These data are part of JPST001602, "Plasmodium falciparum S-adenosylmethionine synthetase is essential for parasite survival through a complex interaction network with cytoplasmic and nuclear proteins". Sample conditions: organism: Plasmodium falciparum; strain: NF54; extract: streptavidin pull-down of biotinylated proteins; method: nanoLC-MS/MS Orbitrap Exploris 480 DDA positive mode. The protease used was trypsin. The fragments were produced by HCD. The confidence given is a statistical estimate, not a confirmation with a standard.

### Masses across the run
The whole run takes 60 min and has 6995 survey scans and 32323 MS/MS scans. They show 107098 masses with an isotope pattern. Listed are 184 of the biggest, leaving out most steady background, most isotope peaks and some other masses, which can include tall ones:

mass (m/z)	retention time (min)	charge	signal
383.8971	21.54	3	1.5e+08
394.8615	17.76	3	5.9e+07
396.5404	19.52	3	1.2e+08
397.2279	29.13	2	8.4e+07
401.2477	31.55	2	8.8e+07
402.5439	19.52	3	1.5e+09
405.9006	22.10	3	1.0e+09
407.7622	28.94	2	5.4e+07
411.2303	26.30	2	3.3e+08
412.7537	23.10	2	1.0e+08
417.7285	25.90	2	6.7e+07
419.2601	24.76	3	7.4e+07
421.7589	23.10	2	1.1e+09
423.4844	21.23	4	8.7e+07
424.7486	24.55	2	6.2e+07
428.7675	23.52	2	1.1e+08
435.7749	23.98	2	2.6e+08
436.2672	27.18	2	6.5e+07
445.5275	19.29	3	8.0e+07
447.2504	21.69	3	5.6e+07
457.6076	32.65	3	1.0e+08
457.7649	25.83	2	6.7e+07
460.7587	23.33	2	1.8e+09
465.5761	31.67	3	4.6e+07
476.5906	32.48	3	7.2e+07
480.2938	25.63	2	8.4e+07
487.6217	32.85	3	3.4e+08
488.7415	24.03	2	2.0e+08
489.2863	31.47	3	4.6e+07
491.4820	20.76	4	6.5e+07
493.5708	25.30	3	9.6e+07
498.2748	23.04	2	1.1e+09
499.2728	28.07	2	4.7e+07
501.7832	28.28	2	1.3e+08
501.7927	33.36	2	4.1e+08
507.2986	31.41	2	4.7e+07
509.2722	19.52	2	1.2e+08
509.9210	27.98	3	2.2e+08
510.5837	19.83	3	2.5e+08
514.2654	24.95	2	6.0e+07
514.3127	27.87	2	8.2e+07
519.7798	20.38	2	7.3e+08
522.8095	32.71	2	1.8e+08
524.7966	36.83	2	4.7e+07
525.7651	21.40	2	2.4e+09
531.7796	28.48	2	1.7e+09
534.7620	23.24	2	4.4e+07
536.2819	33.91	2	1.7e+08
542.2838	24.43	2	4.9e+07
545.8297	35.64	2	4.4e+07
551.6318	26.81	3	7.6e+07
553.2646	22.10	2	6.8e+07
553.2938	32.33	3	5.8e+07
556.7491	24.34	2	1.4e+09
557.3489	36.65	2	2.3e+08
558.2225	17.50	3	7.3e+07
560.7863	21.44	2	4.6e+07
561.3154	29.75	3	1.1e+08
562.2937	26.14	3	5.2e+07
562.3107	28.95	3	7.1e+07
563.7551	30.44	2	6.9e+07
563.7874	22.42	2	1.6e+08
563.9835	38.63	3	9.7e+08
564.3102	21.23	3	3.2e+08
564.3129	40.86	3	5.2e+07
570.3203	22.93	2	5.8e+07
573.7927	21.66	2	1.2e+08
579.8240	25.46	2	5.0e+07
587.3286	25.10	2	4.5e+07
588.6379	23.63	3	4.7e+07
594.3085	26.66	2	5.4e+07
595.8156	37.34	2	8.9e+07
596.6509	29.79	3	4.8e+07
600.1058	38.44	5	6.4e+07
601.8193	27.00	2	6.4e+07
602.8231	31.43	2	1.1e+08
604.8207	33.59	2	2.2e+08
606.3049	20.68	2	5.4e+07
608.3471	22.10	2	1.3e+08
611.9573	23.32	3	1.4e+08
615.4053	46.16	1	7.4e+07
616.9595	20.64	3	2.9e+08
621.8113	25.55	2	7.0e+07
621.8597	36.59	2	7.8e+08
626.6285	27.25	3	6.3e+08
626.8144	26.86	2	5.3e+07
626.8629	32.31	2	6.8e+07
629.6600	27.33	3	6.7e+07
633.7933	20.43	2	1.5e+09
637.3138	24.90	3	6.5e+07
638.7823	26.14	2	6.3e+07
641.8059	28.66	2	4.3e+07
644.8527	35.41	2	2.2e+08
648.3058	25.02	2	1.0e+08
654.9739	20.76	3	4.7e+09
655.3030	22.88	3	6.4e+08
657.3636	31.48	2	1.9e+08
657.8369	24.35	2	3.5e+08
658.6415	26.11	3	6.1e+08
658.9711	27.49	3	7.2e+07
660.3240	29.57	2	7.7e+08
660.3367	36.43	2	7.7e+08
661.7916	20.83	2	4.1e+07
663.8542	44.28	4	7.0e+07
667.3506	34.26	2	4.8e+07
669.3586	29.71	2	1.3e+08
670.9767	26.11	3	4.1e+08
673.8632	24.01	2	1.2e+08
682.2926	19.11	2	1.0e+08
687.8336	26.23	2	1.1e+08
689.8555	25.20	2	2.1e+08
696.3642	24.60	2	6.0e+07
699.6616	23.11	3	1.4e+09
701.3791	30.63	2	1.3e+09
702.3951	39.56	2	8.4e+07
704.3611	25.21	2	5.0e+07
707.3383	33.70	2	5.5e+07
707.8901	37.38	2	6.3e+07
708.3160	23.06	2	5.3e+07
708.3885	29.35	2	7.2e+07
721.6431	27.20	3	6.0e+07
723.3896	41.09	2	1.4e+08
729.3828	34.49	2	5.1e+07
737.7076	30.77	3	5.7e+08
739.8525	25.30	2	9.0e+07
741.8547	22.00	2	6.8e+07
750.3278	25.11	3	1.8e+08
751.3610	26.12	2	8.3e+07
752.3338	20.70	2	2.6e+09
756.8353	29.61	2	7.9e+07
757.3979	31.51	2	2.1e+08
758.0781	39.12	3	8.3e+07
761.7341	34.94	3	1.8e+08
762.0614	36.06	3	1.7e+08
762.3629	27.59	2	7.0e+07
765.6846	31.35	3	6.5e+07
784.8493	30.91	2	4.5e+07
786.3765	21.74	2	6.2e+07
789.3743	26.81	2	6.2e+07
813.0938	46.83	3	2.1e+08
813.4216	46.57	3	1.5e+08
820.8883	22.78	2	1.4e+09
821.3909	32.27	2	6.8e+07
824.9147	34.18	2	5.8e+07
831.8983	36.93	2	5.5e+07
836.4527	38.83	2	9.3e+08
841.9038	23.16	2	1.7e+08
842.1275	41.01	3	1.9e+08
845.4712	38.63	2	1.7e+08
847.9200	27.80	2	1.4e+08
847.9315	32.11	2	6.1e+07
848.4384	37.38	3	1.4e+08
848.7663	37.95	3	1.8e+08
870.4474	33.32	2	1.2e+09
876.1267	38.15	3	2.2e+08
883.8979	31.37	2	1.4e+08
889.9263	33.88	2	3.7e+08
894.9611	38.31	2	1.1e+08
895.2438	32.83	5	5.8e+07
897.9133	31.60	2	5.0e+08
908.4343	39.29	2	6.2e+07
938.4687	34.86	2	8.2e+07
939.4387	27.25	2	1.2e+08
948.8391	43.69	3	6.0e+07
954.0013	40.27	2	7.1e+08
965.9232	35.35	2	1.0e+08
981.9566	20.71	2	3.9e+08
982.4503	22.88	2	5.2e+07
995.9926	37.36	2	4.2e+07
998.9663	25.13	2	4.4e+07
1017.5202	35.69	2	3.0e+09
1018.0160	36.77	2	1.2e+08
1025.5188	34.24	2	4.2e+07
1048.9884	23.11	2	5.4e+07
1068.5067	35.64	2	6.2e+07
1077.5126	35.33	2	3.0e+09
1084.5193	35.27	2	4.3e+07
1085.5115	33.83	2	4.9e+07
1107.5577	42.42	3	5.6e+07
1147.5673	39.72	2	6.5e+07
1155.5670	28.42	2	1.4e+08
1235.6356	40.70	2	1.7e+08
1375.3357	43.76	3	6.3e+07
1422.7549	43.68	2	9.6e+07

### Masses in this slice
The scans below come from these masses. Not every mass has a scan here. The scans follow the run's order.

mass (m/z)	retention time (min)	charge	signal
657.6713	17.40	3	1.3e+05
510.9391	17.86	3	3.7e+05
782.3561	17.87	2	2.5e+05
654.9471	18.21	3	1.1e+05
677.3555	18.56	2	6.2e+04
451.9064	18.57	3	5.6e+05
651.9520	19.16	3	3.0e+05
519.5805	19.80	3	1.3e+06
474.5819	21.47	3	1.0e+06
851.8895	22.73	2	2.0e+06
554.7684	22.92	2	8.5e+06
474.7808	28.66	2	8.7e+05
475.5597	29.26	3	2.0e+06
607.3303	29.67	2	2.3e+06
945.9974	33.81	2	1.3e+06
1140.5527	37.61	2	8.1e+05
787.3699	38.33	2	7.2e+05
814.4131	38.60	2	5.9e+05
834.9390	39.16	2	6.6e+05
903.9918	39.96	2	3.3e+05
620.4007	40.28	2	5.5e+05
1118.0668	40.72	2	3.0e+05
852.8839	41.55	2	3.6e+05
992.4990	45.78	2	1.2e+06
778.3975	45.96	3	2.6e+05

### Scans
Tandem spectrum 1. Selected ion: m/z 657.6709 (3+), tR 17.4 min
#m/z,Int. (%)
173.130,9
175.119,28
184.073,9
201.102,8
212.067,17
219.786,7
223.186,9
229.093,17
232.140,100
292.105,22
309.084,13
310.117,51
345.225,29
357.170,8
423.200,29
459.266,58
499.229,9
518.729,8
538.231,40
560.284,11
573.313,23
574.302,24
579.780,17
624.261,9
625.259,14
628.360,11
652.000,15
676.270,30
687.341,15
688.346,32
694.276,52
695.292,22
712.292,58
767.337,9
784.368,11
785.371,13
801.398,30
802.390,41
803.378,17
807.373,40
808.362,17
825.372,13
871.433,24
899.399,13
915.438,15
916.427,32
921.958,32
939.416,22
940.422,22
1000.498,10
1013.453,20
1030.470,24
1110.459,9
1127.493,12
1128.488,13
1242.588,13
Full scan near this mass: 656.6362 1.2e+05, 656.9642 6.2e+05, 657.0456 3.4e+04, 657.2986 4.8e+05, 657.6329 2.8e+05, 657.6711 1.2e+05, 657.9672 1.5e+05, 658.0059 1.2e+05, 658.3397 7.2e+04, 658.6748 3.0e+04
Assigned peaks: -
Proposed peptide: unknown

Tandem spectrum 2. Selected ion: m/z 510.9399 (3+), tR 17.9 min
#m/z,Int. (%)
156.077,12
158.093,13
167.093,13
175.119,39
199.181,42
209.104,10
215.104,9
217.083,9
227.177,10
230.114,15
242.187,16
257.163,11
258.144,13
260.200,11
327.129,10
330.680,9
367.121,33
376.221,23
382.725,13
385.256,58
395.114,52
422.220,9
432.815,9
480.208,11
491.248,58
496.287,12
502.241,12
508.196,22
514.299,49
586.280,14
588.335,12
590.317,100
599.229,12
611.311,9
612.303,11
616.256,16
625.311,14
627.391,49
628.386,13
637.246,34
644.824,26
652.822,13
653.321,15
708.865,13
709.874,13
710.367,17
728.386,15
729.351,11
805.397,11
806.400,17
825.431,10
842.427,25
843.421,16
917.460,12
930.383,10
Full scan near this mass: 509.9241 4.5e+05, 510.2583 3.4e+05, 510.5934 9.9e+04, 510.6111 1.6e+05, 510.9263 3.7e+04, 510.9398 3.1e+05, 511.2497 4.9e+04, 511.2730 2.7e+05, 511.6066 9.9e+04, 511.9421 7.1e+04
Assigned peaks: 199.181 [a2], 227.177 [b2], 257.163 [y2-H2O], 258.144 [y2-NH3], 376.221 [y3], 491.248 [y4], 590.317 [y5], 652.822 [y11++], 653.321 [y11++ 13C], 728.386 [b6], 842.427 [b7]
Proposed peptide: IIKEDENVVDTQK
Match probability: 0.99
Not ruled out: none

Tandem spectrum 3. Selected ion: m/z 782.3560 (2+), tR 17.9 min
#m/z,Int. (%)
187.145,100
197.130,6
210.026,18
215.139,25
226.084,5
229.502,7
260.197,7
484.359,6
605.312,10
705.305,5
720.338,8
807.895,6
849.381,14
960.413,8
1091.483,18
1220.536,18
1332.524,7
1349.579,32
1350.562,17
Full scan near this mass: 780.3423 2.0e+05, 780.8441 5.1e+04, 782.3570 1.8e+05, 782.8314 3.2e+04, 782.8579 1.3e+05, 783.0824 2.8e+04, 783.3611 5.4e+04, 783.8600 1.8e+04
Assigned peaks: 187.145 [a2], 197.130 [b2-H2O], 215.139 [b2], 260.197 [y2], 605.312 [y5], 720.338 [y6], 849.381 [y7], 960.413 [y8-NH3], 1091.483 [y9], 1220.536 [y10], 1349.579 [y11]
Proposed peptide: TIEENQEDTDEIK
Match probability: 0.99
Not ruled out: none

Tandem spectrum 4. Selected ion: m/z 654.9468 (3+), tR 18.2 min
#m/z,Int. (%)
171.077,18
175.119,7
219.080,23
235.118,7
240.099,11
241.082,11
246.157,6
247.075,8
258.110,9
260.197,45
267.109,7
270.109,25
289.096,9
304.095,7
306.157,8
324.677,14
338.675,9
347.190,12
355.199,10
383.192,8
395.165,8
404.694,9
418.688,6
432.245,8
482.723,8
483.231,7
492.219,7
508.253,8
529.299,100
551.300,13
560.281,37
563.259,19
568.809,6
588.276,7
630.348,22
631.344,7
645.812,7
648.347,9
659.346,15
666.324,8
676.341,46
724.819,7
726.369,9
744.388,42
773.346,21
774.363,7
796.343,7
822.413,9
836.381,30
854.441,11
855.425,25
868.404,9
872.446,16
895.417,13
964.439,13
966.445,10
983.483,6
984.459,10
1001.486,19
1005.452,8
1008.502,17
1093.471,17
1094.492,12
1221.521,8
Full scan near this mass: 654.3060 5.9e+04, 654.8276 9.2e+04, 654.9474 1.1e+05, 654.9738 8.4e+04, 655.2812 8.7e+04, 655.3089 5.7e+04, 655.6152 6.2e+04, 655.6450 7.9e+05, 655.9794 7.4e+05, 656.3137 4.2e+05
Assigned peaks: 175.119 [y1], 219.080 [a2], 247.075 [b2], 304.095 [b3], 551.300 [y4], 666.324 [y5], 724.819 [y12++], 773.346 [y13++], 868.404 [y7], 1005.452 [y8]
Proposed peptide: DMGNPSNNQHAMN(deam)NVYR
Match probability: 0.85
Not ruled out: DMGNPSNNQHAMNN(deam)VYR, 0.05
The doubt is over which residue is modified.

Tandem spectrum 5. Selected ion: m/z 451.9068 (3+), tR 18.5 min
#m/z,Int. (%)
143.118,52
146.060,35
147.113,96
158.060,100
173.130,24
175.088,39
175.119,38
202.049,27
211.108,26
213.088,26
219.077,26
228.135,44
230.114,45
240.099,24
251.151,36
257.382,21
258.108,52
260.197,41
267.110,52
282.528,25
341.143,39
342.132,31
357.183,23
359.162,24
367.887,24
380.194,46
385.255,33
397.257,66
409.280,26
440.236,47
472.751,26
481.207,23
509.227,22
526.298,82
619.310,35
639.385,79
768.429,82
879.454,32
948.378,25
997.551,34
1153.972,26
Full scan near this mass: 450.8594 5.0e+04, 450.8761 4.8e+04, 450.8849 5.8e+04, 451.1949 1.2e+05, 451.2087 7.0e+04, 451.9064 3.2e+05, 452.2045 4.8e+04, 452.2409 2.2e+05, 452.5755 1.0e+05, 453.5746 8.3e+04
Assigned peaks: 147.113 [y1], 211.108 [b2-NH3], 228.135 [b2], 230.114 [internal TQ], 240.099 [internal QE-H2O], 251.151 [internal HI], 258.108 [internal QE], 260.197 [y2], 267.110 [internal EH], 380.194 [internal IEH], 397.257 [y3], 440.236 [y7-NH3++], 526.298 [y4], 619.310 [y10-NH3++], 639.385 [y5], 768.429 [y6], 879.454 [y7-NH3]
Proposed peptide: VQETQEIEHIK
Match probability: 0.99
Not ruled out: none

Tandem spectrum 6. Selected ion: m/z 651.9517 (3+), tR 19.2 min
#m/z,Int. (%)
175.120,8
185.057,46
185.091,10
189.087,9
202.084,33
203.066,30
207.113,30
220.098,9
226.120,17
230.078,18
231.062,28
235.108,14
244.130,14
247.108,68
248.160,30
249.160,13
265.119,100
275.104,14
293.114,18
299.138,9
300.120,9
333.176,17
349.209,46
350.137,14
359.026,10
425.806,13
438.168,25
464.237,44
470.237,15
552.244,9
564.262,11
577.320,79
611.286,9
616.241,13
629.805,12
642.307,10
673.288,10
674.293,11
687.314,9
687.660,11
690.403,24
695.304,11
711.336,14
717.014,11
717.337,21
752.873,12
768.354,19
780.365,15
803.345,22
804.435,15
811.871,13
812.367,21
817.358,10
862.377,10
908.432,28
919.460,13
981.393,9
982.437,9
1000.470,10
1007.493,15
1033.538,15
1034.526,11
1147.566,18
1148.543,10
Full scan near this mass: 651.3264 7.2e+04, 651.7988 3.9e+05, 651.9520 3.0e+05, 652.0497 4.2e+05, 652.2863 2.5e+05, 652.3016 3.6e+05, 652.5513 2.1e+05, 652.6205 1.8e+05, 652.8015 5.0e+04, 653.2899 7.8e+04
Assigned peaks: 203.066 [a2], 231.062 [b2], 333.176 [y3], 470.237 [y4], 564.262 [y9-NH3++], 629.805 [y10++], 711.336 [y11++], 768.354 [y12++], 780.365 [y6], 803.345 [y13-NH3++], 811.871 [y13++], 812.367 [y13++ 13C], 908.432 [y7], 1007.493 [y8]
Proposed peptide: DDTSNYNHVQYFHGEK
Match probability: 0.99
Not ruled out: none
Probably co-isolated: EYYADDKNTNDKNNDNIIDTTK, charge 4, m/z 651.80; its peaks: 248.160 [y2], 293.114 [b2], 349.209 [y3], 464.237 [y4], 577.320 [y5], 690.403 [y6], 1147.566 [y10]

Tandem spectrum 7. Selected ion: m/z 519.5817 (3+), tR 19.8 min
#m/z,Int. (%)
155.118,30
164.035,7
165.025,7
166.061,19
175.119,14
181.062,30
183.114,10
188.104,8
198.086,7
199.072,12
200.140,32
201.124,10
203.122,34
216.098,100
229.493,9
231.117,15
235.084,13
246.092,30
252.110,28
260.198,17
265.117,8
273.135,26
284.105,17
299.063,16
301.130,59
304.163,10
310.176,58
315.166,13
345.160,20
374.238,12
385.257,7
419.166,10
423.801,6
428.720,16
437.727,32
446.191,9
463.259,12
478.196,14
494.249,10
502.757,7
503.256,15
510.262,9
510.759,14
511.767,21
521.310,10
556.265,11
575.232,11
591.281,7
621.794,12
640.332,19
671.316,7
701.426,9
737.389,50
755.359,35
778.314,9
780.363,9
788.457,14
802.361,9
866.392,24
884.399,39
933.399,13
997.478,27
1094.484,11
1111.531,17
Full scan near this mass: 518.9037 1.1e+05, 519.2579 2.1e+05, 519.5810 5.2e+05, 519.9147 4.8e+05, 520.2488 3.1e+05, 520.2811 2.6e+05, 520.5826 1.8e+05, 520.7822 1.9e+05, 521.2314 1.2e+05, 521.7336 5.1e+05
Assigned peaks: 188.104 [a2], 198.086 [b2-H2O], 199.072 [b2-NH3], 216.098 [b2], 310.176 [y2], 315.166 [b3], 345.160 [internal VMN], 446.191 [internal DSKD], 556.265 [y9++], 621.794 [y10++], 640.332 [y5], 671.316 [y11++], 755.359 [y6], 802.361 [b7], 866.392 [y7-H2O], 884.399 [y7], 997.478 [y8], 1094.484 [y9-NH3], 1111.531 [y9]
Proposed peptide: SQVMNIEDSKDYK
Match probability: 0.99
Not ruled out: none

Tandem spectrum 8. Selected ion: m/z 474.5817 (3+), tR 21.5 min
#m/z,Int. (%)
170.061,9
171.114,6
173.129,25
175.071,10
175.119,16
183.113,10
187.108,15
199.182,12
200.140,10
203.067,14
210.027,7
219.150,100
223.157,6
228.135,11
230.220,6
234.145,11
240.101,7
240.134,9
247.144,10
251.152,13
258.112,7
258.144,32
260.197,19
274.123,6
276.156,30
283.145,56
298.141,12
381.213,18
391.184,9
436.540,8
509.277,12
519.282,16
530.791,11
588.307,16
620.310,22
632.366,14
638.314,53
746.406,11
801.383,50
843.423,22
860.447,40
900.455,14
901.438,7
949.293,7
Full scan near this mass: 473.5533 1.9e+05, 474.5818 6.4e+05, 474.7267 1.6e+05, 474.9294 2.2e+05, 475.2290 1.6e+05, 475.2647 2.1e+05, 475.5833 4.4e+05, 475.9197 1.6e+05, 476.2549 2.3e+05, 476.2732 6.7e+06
Assigned peaks: 175.071 [internal DS-CO], 200.140 [internal IN-CO], 203.067 [internal DS], 219.150 [a2], 228.135 [internal IN], 247.144 [b2], 258.144 [y2-H2O], 276.156 [y2], 391.184 [y3], 519.282 [y4], 530.791 [y9++], 588.307 [y10++], 632.366 [y5], 638.314 [b11++], 746.406 [y6], 843.423 [y7-NH3], 860.447 [y7]
Proposed peptide: FVDSINNIKDEK
Match probability: 0.99
Not ruled out: none

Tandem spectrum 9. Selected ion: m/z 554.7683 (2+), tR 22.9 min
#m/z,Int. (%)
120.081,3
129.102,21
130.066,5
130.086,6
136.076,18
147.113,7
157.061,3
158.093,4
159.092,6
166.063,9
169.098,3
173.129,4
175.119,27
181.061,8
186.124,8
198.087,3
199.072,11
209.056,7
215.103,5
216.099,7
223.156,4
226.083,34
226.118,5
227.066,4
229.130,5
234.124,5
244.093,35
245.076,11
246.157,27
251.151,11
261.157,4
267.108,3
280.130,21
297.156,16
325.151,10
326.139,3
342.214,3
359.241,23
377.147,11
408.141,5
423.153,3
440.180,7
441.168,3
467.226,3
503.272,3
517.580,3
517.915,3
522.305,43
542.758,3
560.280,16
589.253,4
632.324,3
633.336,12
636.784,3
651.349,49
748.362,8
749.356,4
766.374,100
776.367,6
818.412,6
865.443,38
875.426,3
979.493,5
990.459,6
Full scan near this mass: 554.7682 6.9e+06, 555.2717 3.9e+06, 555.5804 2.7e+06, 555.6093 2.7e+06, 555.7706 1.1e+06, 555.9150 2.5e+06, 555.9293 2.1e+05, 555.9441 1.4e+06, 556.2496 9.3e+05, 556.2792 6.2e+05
Assigned peaks: 136.076 [imm(Y)], 158.093 [y1-NH3], 175.119 [y1], 215.103 [internal VD], 216.099 [a2], 226.083 [b2-H2O], 227.066 [b2-NH3], 229.130 [y2-NH3], 244.093 [b2], 245.076 [internal DE], 246.157 [y2], 325.151 [b3-H2O], 326.139 [b3-NH3], 342.214 [y3-NH3], 359.241 [y3], 408.141 [internal DEY], 440.180 [b4-H2O], 441.168 [b4-NH3], 522.305 [y4], 633.336 [y5-H2O], 651.349 [y5], 748.362 [y6-H2O], 766.374 [y6], 865.443 [y7], 979.493 [y8]
Proposed peptide: ENVDEYLAR
Match probability: 0.99
Not ruled out: none

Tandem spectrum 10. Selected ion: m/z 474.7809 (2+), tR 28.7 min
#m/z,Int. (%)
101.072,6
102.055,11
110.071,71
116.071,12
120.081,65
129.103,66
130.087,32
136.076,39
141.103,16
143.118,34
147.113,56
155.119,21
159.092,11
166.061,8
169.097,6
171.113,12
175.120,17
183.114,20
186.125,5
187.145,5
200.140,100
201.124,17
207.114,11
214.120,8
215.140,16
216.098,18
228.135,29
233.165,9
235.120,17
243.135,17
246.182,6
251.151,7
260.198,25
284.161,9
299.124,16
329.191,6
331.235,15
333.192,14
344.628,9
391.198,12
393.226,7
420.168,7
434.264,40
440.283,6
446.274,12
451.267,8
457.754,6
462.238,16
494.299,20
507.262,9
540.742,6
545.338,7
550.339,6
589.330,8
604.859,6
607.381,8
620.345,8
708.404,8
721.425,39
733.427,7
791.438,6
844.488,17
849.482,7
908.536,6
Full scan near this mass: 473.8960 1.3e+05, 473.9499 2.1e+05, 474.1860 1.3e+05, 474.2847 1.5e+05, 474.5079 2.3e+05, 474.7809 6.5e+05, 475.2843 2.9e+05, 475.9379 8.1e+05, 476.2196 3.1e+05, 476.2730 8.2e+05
Assigned peaks: 129.103 [y1-H2O], 130.087 [y1-NH3], 136.076 [imm(Y)], 147.113 [y1], 200.140 [a2], 228.135 [b2], 260.198 [y2], 331.235 [y3], 391.198 [internal NIY], 462.238 [internal NIYA], 494.299 [y4], 607.381 [y5], 721.425 [y6]
Proposed peptide: NINIYALK
Match probability: 0.99
Not ruled out: none

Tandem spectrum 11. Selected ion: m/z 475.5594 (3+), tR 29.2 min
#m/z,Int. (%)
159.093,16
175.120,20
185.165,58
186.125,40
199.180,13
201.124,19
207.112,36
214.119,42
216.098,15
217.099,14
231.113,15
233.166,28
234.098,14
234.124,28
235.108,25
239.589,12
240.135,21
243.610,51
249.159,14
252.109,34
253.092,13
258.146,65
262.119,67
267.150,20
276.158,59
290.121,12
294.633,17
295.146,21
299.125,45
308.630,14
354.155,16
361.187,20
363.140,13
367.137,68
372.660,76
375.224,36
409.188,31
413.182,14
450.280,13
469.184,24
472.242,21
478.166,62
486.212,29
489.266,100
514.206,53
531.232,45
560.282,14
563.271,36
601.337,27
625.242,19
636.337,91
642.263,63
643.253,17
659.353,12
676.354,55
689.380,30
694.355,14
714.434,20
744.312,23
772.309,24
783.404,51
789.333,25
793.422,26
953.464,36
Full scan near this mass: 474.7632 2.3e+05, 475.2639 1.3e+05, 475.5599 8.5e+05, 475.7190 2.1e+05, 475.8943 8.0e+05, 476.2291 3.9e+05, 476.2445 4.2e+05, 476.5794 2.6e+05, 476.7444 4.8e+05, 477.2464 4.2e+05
Assigned peaks: 234.098 [b3-H2O], 252.109 [b3], 258.146 [y2-H2O], 276.158 [y2], 361.187 [internal FNV], 367.137 [b4], 375.224 [y3], 409.188 [internal FFN], 472.242 [y4-NH3], 486.212 [a5], 489.266 [y4], 514.206 [b5], 625.242 [b6-NH3], 636.337 [y5], 642.263 [b6], 772.309 [b7-NH3], 783.404 [y6], 789.333 [b7]
Proposed peptide: GGHDFQFFNVEK
Match probability: 0.99
Not ruled out: none

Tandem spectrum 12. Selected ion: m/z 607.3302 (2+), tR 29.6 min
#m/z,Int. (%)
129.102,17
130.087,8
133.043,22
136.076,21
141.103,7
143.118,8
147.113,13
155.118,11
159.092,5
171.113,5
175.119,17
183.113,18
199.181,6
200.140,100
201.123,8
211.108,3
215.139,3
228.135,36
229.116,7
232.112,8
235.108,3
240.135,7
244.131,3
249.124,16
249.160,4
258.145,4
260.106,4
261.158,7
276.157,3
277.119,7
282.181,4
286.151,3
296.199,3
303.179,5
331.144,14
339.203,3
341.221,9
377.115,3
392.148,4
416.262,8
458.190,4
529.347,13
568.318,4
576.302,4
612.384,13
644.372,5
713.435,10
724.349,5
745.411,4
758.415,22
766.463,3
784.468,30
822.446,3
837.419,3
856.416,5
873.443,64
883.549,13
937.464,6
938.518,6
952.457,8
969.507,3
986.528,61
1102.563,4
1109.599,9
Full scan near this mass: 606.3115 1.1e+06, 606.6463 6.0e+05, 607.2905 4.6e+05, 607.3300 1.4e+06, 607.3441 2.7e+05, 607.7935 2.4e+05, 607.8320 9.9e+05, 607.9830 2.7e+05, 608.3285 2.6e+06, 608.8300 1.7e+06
Assigned peaks: 175.119 [y1], 200.140 [a2], 201.123 [internal ID-CO], 211.108 [b2-NH3], 228.135 [b2], 229.116 [internal ID], 286.151 [y2-NH3], 303.179 [y2], 341.221 [b3], 416.262 [y3], 458.190 [internal IDND], 529.347 [y4], 644.372 [y5], 758.415 [y6], 856.416 [y7-NH3], 873.443 [y7], 969.507 [y8-NH3], 986.528 [y8]
Proposed peptide: NLIDNDILQR
Match probability: 0.99
Not ruled out: none

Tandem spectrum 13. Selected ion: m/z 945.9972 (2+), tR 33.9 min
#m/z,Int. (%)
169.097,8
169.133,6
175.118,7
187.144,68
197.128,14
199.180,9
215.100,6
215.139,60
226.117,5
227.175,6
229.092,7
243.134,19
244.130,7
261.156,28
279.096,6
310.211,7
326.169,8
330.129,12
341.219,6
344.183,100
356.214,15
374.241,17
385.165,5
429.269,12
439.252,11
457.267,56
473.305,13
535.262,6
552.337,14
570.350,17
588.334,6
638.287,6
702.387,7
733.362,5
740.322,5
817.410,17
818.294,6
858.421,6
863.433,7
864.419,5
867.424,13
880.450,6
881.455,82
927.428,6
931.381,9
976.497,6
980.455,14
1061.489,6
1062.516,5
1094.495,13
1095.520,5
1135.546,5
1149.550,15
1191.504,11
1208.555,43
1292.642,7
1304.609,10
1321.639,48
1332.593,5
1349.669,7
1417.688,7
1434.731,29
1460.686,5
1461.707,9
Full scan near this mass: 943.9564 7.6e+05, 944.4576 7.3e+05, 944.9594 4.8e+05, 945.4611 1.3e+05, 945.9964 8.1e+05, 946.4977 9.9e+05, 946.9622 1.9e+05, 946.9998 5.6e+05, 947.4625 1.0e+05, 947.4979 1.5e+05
Assigned peaks: 187.144 [a2], 197.128 [b2-H2O], 199.180 [internal II-CO], 215.139 [b2], 227.175 [internal II], 229.092 [internal NN], 243.134 [internal IE], 244.130 [y2-NH3], 261.156 [y2], 279.096 [internal YD], 326.169 [b3-H2O], 341.219 [internal IIN], 344.183 [b3], 374.241 [y3], 429.269 [a4], 439.252 [b4-H2O], 457.267 [b4], 473.305 [y4], 552.337 [b5-H2O], 570.350 [b5], 588.334 [y5], 702.387 [y6], 817.410 [y7], 980.455 [y8], 1094.495 [y9], 1208.555 [y10], 1304.609 [y11-NH3], 1321.639 [y11], 1417.688 [y12-NH3], 1434.731 [y12]
Proposed peptide: TIEIIINNYDNDVINK
Match probability: 0.99
Not ruled out: none

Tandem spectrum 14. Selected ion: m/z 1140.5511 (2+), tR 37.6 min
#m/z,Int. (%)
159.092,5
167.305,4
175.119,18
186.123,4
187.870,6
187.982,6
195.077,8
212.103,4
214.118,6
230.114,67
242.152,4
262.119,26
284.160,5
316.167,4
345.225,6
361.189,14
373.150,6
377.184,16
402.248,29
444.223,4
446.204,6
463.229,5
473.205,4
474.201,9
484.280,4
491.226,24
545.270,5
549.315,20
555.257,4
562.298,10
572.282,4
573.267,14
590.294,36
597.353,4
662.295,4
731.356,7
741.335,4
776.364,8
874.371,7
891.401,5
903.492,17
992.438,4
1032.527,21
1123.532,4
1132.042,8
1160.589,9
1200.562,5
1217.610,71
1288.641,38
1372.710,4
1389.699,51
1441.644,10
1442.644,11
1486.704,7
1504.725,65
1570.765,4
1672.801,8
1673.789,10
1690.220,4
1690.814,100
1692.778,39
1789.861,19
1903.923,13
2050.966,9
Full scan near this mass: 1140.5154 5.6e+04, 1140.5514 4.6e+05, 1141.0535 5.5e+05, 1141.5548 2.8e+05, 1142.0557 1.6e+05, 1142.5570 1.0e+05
Assigned peaks: -
Proposed peptide: unidentified

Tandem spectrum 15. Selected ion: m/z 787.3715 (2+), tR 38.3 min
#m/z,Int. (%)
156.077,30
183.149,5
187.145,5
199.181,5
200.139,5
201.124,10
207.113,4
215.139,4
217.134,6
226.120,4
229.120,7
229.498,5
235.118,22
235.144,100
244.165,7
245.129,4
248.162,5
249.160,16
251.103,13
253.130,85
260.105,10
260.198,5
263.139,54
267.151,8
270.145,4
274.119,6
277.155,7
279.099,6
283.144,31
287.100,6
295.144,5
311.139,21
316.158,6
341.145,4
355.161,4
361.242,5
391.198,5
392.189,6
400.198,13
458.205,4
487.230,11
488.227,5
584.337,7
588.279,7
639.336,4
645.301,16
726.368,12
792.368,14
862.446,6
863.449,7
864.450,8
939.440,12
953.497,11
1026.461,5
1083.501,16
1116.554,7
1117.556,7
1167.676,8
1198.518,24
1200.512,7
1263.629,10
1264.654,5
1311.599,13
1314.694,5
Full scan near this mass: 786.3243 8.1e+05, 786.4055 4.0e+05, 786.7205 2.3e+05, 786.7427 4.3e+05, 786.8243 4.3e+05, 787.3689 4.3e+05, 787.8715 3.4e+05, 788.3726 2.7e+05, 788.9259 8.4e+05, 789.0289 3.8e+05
Assigned peaks: 156.077 [y1], 201.124 [internal LD-CO], 229.120 [internal LD], 235.118 [y2-H2O], 235.144 [a2], 245.129 [b2-H2O], 249.160 [internal YL-CO], 253.130 [y2], 263.139 [b2], 267.151 [internal FF-CO], 277.155 [internal YL], 295.144 [internal FF], 400.198 [y3], 487.230 [y4], 588.279 [y5], 645.301 [y6], 792.368 [y7], 939.440 [y8], 1026.461 [y9], 1083.501 [y10], 1198.518 [y11], 1311.599 [y12]
Proposed peptide: VYLDGSFFGTSFPH
Match probability: 0.99
Not ruled out: none

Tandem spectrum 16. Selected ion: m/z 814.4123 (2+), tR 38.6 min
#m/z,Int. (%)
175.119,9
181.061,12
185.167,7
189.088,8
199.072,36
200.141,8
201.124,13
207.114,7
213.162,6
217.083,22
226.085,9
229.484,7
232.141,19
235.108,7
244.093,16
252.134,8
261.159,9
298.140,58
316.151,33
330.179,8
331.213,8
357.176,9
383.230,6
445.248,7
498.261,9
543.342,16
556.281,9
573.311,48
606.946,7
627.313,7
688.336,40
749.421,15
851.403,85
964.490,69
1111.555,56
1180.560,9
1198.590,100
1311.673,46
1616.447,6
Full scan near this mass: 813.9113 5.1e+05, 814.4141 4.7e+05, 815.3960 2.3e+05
Assigned peaks: 175.119 [y1], 185.167 [internal VL-CO], 189.088 [a2], 199.072 [b2-H2O], 201.124 [internal LS], 207.114 [internal SF-CO], 213.162 [internal VL], 217.083 [b2], 232.141 [y2], 235.108 [internal SF], 244.093 [internal DQ], 261.159 [internal FL], 298.140 [b3-H2O], 316.151 [b3], 331.213 [y3], 498.261 [b5-H2O], 556.281 [y9++], 573.311 [y5], 688.336 [y6], 851.403 [y7], 964.490 [y8], 1111.555 [y9], 1198.590 [y10], 1311.673 [y11]
Proposed peptide: ESVLSFLYDQNVGR isolated at M+1
Match probability: 0.99
Not ruled out: none

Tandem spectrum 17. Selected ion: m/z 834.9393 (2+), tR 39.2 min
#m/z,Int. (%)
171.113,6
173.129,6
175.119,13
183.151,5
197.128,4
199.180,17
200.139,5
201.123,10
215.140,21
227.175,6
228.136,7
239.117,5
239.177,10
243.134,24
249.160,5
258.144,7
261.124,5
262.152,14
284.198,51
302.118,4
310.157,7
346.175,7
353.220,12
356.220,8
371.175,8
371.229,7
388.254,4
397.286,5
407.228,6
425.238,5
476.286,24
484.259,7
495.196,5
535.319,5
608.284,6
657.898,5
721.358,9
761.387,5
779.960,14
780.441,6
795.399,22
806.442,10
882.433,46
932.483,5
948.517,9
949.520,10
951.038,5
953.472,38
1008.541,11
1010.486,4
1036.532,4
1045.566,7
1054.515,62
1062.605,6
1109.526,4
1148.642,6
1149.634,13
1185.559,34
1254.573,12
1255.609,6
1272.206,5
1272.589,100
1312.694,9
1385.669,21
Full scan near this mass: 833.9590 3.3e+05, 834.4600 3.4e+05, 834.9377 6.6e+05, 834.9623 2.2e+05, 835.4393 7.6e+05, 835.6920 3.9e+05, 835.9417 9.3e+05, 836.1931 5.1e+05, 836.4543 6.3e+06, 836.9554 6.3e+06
Assigned peaks: 171.113 [b2], 173.129 [internal IS-CO], 175.119 [y1], 197.128 [internal LT-H2O], 199.180 [internal II-CO], 201.123 [internal IS], 215.140 [internal LT], 227.175 [internal II], 284.198 [b3], 371.229 [internal GIIS], 397.286 [b4], 476.286 [y4], 721.358 [y6-NH3], 795.399 [y7], 882.433 [y8], 953.472 [y9], 1054.515 [y10], 1185.559 [y11], 1254.573 [y12-H2O], 1272.589 [y12], 1385.669 [y13]
Proposed peptide: LGIISMTASGFDSLTR
Match probability: 0.99
Not ruled out: none

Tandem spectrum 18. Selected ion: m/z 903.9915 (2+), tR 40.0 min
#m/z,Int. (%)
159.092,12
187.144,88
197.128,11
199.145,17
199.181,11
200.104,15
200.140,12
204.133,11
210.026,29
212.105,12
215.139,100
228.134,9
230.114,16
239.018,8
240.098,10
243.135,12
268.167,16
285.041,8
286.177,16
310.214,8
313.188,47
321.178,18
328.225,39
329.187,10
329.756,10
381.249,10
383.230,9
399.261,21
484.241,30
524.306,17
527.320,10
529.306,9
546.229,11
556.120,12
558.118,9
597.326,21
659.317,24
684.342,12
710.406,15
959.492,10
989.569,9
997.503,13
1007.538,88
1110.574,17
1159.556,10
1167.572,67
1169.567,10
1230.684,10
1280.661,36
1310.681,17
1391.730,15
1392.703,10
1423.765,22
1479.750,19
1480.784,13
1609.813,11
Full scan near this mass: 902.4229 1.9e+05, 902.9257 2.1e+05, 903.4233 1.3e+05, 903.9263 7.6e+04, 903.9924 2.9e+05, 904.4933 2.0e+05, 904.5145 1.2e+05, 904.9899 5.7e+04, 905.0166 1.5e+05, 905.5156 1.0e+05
Assigned peaks: 187.144 [a2], 197.128 [b2-H2O], 200.104 [internal AQ], 215.139 [b2], 243.135 [internal EI], 310.214 [b3-H2O], 313.188 [internal LAQ], 321.178 [y3], 328.225 [b3], 381.249 [b4-H2O], 399.261 [b4], 484.241 [y4], 524.306 [internal PAEIL], 527.320 [b5], 597.326 [y5], 710.406 [y6], 1007.538 [y9], 1167.572 [y10], 1280.661 [y11], 1479.750 [y13]
Proposed peptide: TILAQLC(cam)PAEILYSSK
Match probability: 0.99
Not ruled out: none

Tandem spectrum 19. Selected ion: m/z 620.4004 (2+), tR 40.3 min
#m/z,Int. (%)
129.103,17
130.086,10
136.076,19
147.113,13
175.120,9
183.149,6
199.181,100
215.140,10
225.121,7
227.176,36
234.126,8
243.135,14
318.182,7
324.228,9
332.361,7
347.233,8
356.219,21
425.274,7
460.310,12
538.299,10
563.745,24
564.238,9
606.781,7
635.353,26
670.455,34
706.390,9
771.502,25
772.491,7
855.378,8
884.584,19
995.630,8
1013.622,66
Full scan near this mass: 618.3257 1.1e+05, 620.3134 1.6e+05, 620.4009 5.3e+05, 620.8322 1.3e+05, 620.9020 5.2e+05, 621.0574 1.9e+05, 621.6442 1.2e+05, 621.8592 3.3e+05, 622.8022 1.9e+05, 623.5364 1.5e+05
Assigned peaks: 129.103 [y1-H2O], 130.086 [y1-NH3], 147.113 [y1], 199.181 [a2], 215.140 [internal IT], 227.176 [b2], 243.135 [internal IE], 324.228 [internal PIL], 347.233 [y3], 356.219 [b3], 425.274 [internal ITPI], 460.310 [y4], 670.455 [y6], 771.502 [y7], 884.584 [y8], 995.630 [y9-H2O], 1013.622 [y9]
Proposed peptide: IIEITPILSIK
Match probability: 0.99
Not ruled out: none

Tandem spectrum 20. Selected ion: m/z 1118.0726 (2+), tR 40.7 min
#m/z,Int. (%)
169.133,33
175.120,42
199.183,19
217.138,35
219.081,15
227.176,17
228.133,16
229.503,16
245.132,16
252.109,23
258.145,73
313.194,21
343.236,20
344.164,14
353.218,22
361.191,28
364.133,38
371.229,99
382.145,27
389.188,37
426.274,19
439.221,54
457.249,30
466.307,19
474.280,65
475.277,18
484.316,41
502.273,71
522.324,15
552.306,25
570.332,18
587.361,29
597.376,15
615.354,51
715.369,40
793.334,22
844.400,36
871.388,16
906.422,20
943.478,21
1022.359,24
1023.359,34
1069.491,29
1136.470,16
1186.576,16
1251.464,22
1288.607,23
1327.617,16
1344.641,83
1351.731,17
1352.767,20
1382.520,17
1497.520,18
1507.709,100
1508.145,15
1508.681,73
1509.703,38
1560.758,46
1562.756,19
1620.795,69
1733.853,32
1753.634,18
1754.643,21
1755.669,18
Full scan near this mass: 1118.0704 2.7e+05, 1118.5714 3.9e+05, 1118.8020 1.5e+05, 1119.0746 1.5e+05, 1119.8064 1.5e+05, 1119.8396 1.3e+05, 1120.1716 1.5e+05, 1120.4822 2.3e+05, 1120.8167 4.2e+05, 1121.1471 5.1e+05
Assigned peaks: 217.138 [a2], 245.132 [b2], 258.145 [y2-H2O], 361.191 [a4], 371.229 [internal SGLI], 389.188 [b4], 439.221 [y3], 474.280 [a5], 502.273 [b5], 552.306 [y4], 587.361 [a6], 615.354 [b6], 715.369 [y5], 844.400 [y6], 943.478 [y7], 1186.576 [y9], 1327.617 [y11-NH3], 1344.641 [y11], 1507.709 [y12], 1620.795 [y13], 1733.853 [y14]
Proposed peptide: LMSGLIIYGTNEVEYIYEK
Match probability: 0.99
Not ruled out: none

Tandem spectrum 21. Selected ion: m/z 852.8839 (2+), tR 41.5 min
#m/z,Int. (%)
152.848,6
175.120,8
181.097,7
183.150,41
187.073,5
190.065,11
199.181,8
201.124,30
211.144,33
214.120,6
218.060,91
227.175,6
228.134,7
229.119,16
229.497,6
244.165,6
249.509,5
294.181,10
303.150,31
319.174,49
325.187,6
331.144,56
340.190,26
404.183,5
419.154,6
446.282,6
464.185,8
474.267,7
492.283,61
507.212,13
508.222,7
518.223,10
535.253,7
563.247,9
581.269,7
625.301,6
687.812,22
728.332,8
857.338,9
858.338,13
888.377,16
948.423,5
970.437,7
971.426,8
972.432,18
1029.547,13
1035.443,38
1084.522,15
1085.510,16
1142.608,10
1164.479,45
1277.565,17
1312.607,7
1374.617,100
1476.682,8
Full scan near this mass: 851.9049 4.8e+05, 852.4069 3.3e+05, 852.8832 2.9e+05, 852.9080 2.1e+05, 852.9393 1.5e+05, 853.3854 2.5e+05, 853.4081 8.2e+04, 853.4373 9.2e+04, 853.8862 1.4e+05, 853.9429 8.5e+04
Assigned peaks: 175.120 [y1], 183.150 [internal IP-CO], 190.065 [a2], 211.144 [internal IP], 218.060 [b2], 303.150 [a3], 319.174 [y3], 331.144 [b3], 340.190 [internal PLE], 518.223 [y8++], 581.269 [y5], 687.812 [y11++], 728.332 [y6], 888.377 [y7], 1035.443 [y8], 1164.479 [y9], 1277.565 [y10], 1374.617 [y11]
Proposed peptide: C(cam)GIPLEFC(cam)FFDGSR
Match probability: 0.99
Not ruled out: none

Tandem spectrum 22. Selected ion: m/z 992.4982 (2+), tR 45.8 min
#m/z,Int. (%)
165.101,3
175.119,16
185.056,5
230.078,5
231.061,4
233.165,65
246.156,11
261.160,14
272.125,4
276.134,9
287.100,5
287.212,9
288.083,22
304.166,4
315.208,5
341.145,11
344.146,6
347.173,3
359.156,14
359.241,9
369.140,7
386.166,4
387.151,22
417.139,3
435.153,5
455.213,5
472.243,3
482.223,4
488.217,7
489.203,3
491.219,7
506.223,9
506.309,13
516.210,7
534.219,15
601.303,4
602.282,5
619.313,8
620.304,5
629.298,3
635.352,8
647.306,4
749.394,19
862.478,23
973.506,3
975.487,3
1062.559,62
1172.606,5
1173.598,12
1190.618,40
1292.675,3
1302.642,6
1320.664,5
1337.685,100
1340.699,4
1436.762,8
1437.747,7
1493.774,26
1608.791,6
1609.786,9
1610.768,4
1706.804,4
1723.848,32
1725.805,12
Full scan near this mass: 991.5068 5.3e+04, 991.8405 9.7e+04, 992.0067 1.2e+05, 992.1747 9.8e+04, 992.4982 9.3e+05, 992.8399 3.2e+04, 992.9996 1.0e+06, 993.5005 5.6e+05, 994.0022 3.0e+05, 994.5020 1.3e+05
Assigned peaks: 175.119 [y1], 231.061 [internal N(deam)D], 233.165 [a2], 246.156 [y2], 261.160 [b2], 272.125 [internal DGV], 276.134 [internal FQ], 288.083 [internal N(deam)DG], 304.166 [internal GVF], 344.146 [internal IN(deam)D], 347.173 [internal FQA], 359.156 [b3-NH3], 359.241 [y3], 387.151 [internal N(deam)DGV], 491.219 [b4], 506.309 [y4], 619.313 [a6], 629.298 [b6-H2O], 635.352 [y5], 647.306 [b6], 749.394 [y6], 862.478 [y7], 973.506 [y8-H2O], 1062.559 [y9], 1172.606 [y10-H2O], 1173.598 [y10-NH3], 1190.618 [y10], 1320.664 [y11-NH3], 1337.685 [y11], 1436.762 [y12], 1493.774 [y13], 1608.791 [y14], 1609.786 [y14 13C], 1706.804 [y15-NH3], 1723.848 [y15]
Proposed peptide: FIN(deam)DGVFQAELNEFLAR
Match probability: 0.90
Not ruled out: none

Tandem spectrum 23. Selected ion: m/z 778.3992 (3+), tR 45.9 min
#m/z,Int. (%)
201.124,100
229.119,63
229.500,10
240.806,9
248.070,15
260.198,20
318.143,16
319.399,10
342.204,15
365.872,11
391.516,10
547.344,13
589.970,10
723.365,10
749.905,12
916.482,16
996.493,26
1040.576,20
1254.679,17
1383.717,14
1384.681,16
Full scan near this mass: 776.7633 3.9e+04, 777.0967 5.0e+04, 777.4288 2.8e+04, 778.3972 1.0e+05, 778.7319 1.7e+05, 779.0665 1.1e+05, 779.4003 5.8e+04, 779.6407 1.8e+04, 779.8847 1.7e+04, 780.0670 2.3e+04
Assigned peaks: 201.124 [a2], 229.119 [b2], 248.070 [internal C(cam)S], 260.198 [y2], 342.204 [b3], 547.344 [y5], 916.482 [y16++], 996.493 [y17++], 1040.576 [y9], 1254.679 [y11], 1383.717 [y12]
Proposed peptide: DLIC(cam)STFLEDVHENISSILK
Match probability: 0.90
Not ruled out: none

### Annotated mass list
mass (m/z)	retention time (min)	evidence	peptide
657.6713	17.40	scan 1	no label
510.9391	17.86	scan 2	IIKEDENVVDTQK
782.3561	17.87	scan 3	TIEENQEDTDEIK
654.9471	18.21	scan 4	DMGNPSNNQHAMN(deam)NVYR (site uncertain)
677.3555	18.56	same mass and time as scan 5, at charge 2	VQETQEIEHIK
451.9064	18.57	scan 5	VQETQEIEHIK
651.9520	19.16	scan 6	DDTSNYNHVQYFHGEK
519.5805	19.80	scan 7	SQVMNIEDSKDYK
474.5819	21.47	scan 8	FVDSINNIKDEK
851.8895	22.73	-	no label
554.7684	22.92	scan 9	ENVDEYLAR
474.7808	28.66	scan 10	NINIYALK
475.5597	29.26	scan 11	GGHDFQFFNVEK
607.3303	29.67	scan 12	NLIDNDILQR
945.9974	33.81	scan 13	TIEIIINNYDNDVINK
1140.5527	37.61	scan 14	no label
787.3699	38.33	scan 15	VYLDGSFFGTSFPH
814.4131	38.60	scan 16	ESVLSFLYDQNVGR isolated at M+1
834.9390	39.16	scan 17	LGIISMTASGFDSLTR
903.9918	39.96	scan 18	TILAQLC(cam)PAEILYSSK
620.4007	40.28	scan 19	IIEITPILSIK
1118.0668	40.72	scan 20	LMSGLIIYGTNEVEYIYEK
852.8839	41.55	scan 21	C(cam)GIPLEFC(cam)FFDGSR
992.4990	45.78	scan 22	FIN(deam)DGVFQAELNEFLAR
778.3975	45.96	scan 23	DLIC(cam)STFLEDVHENISSILK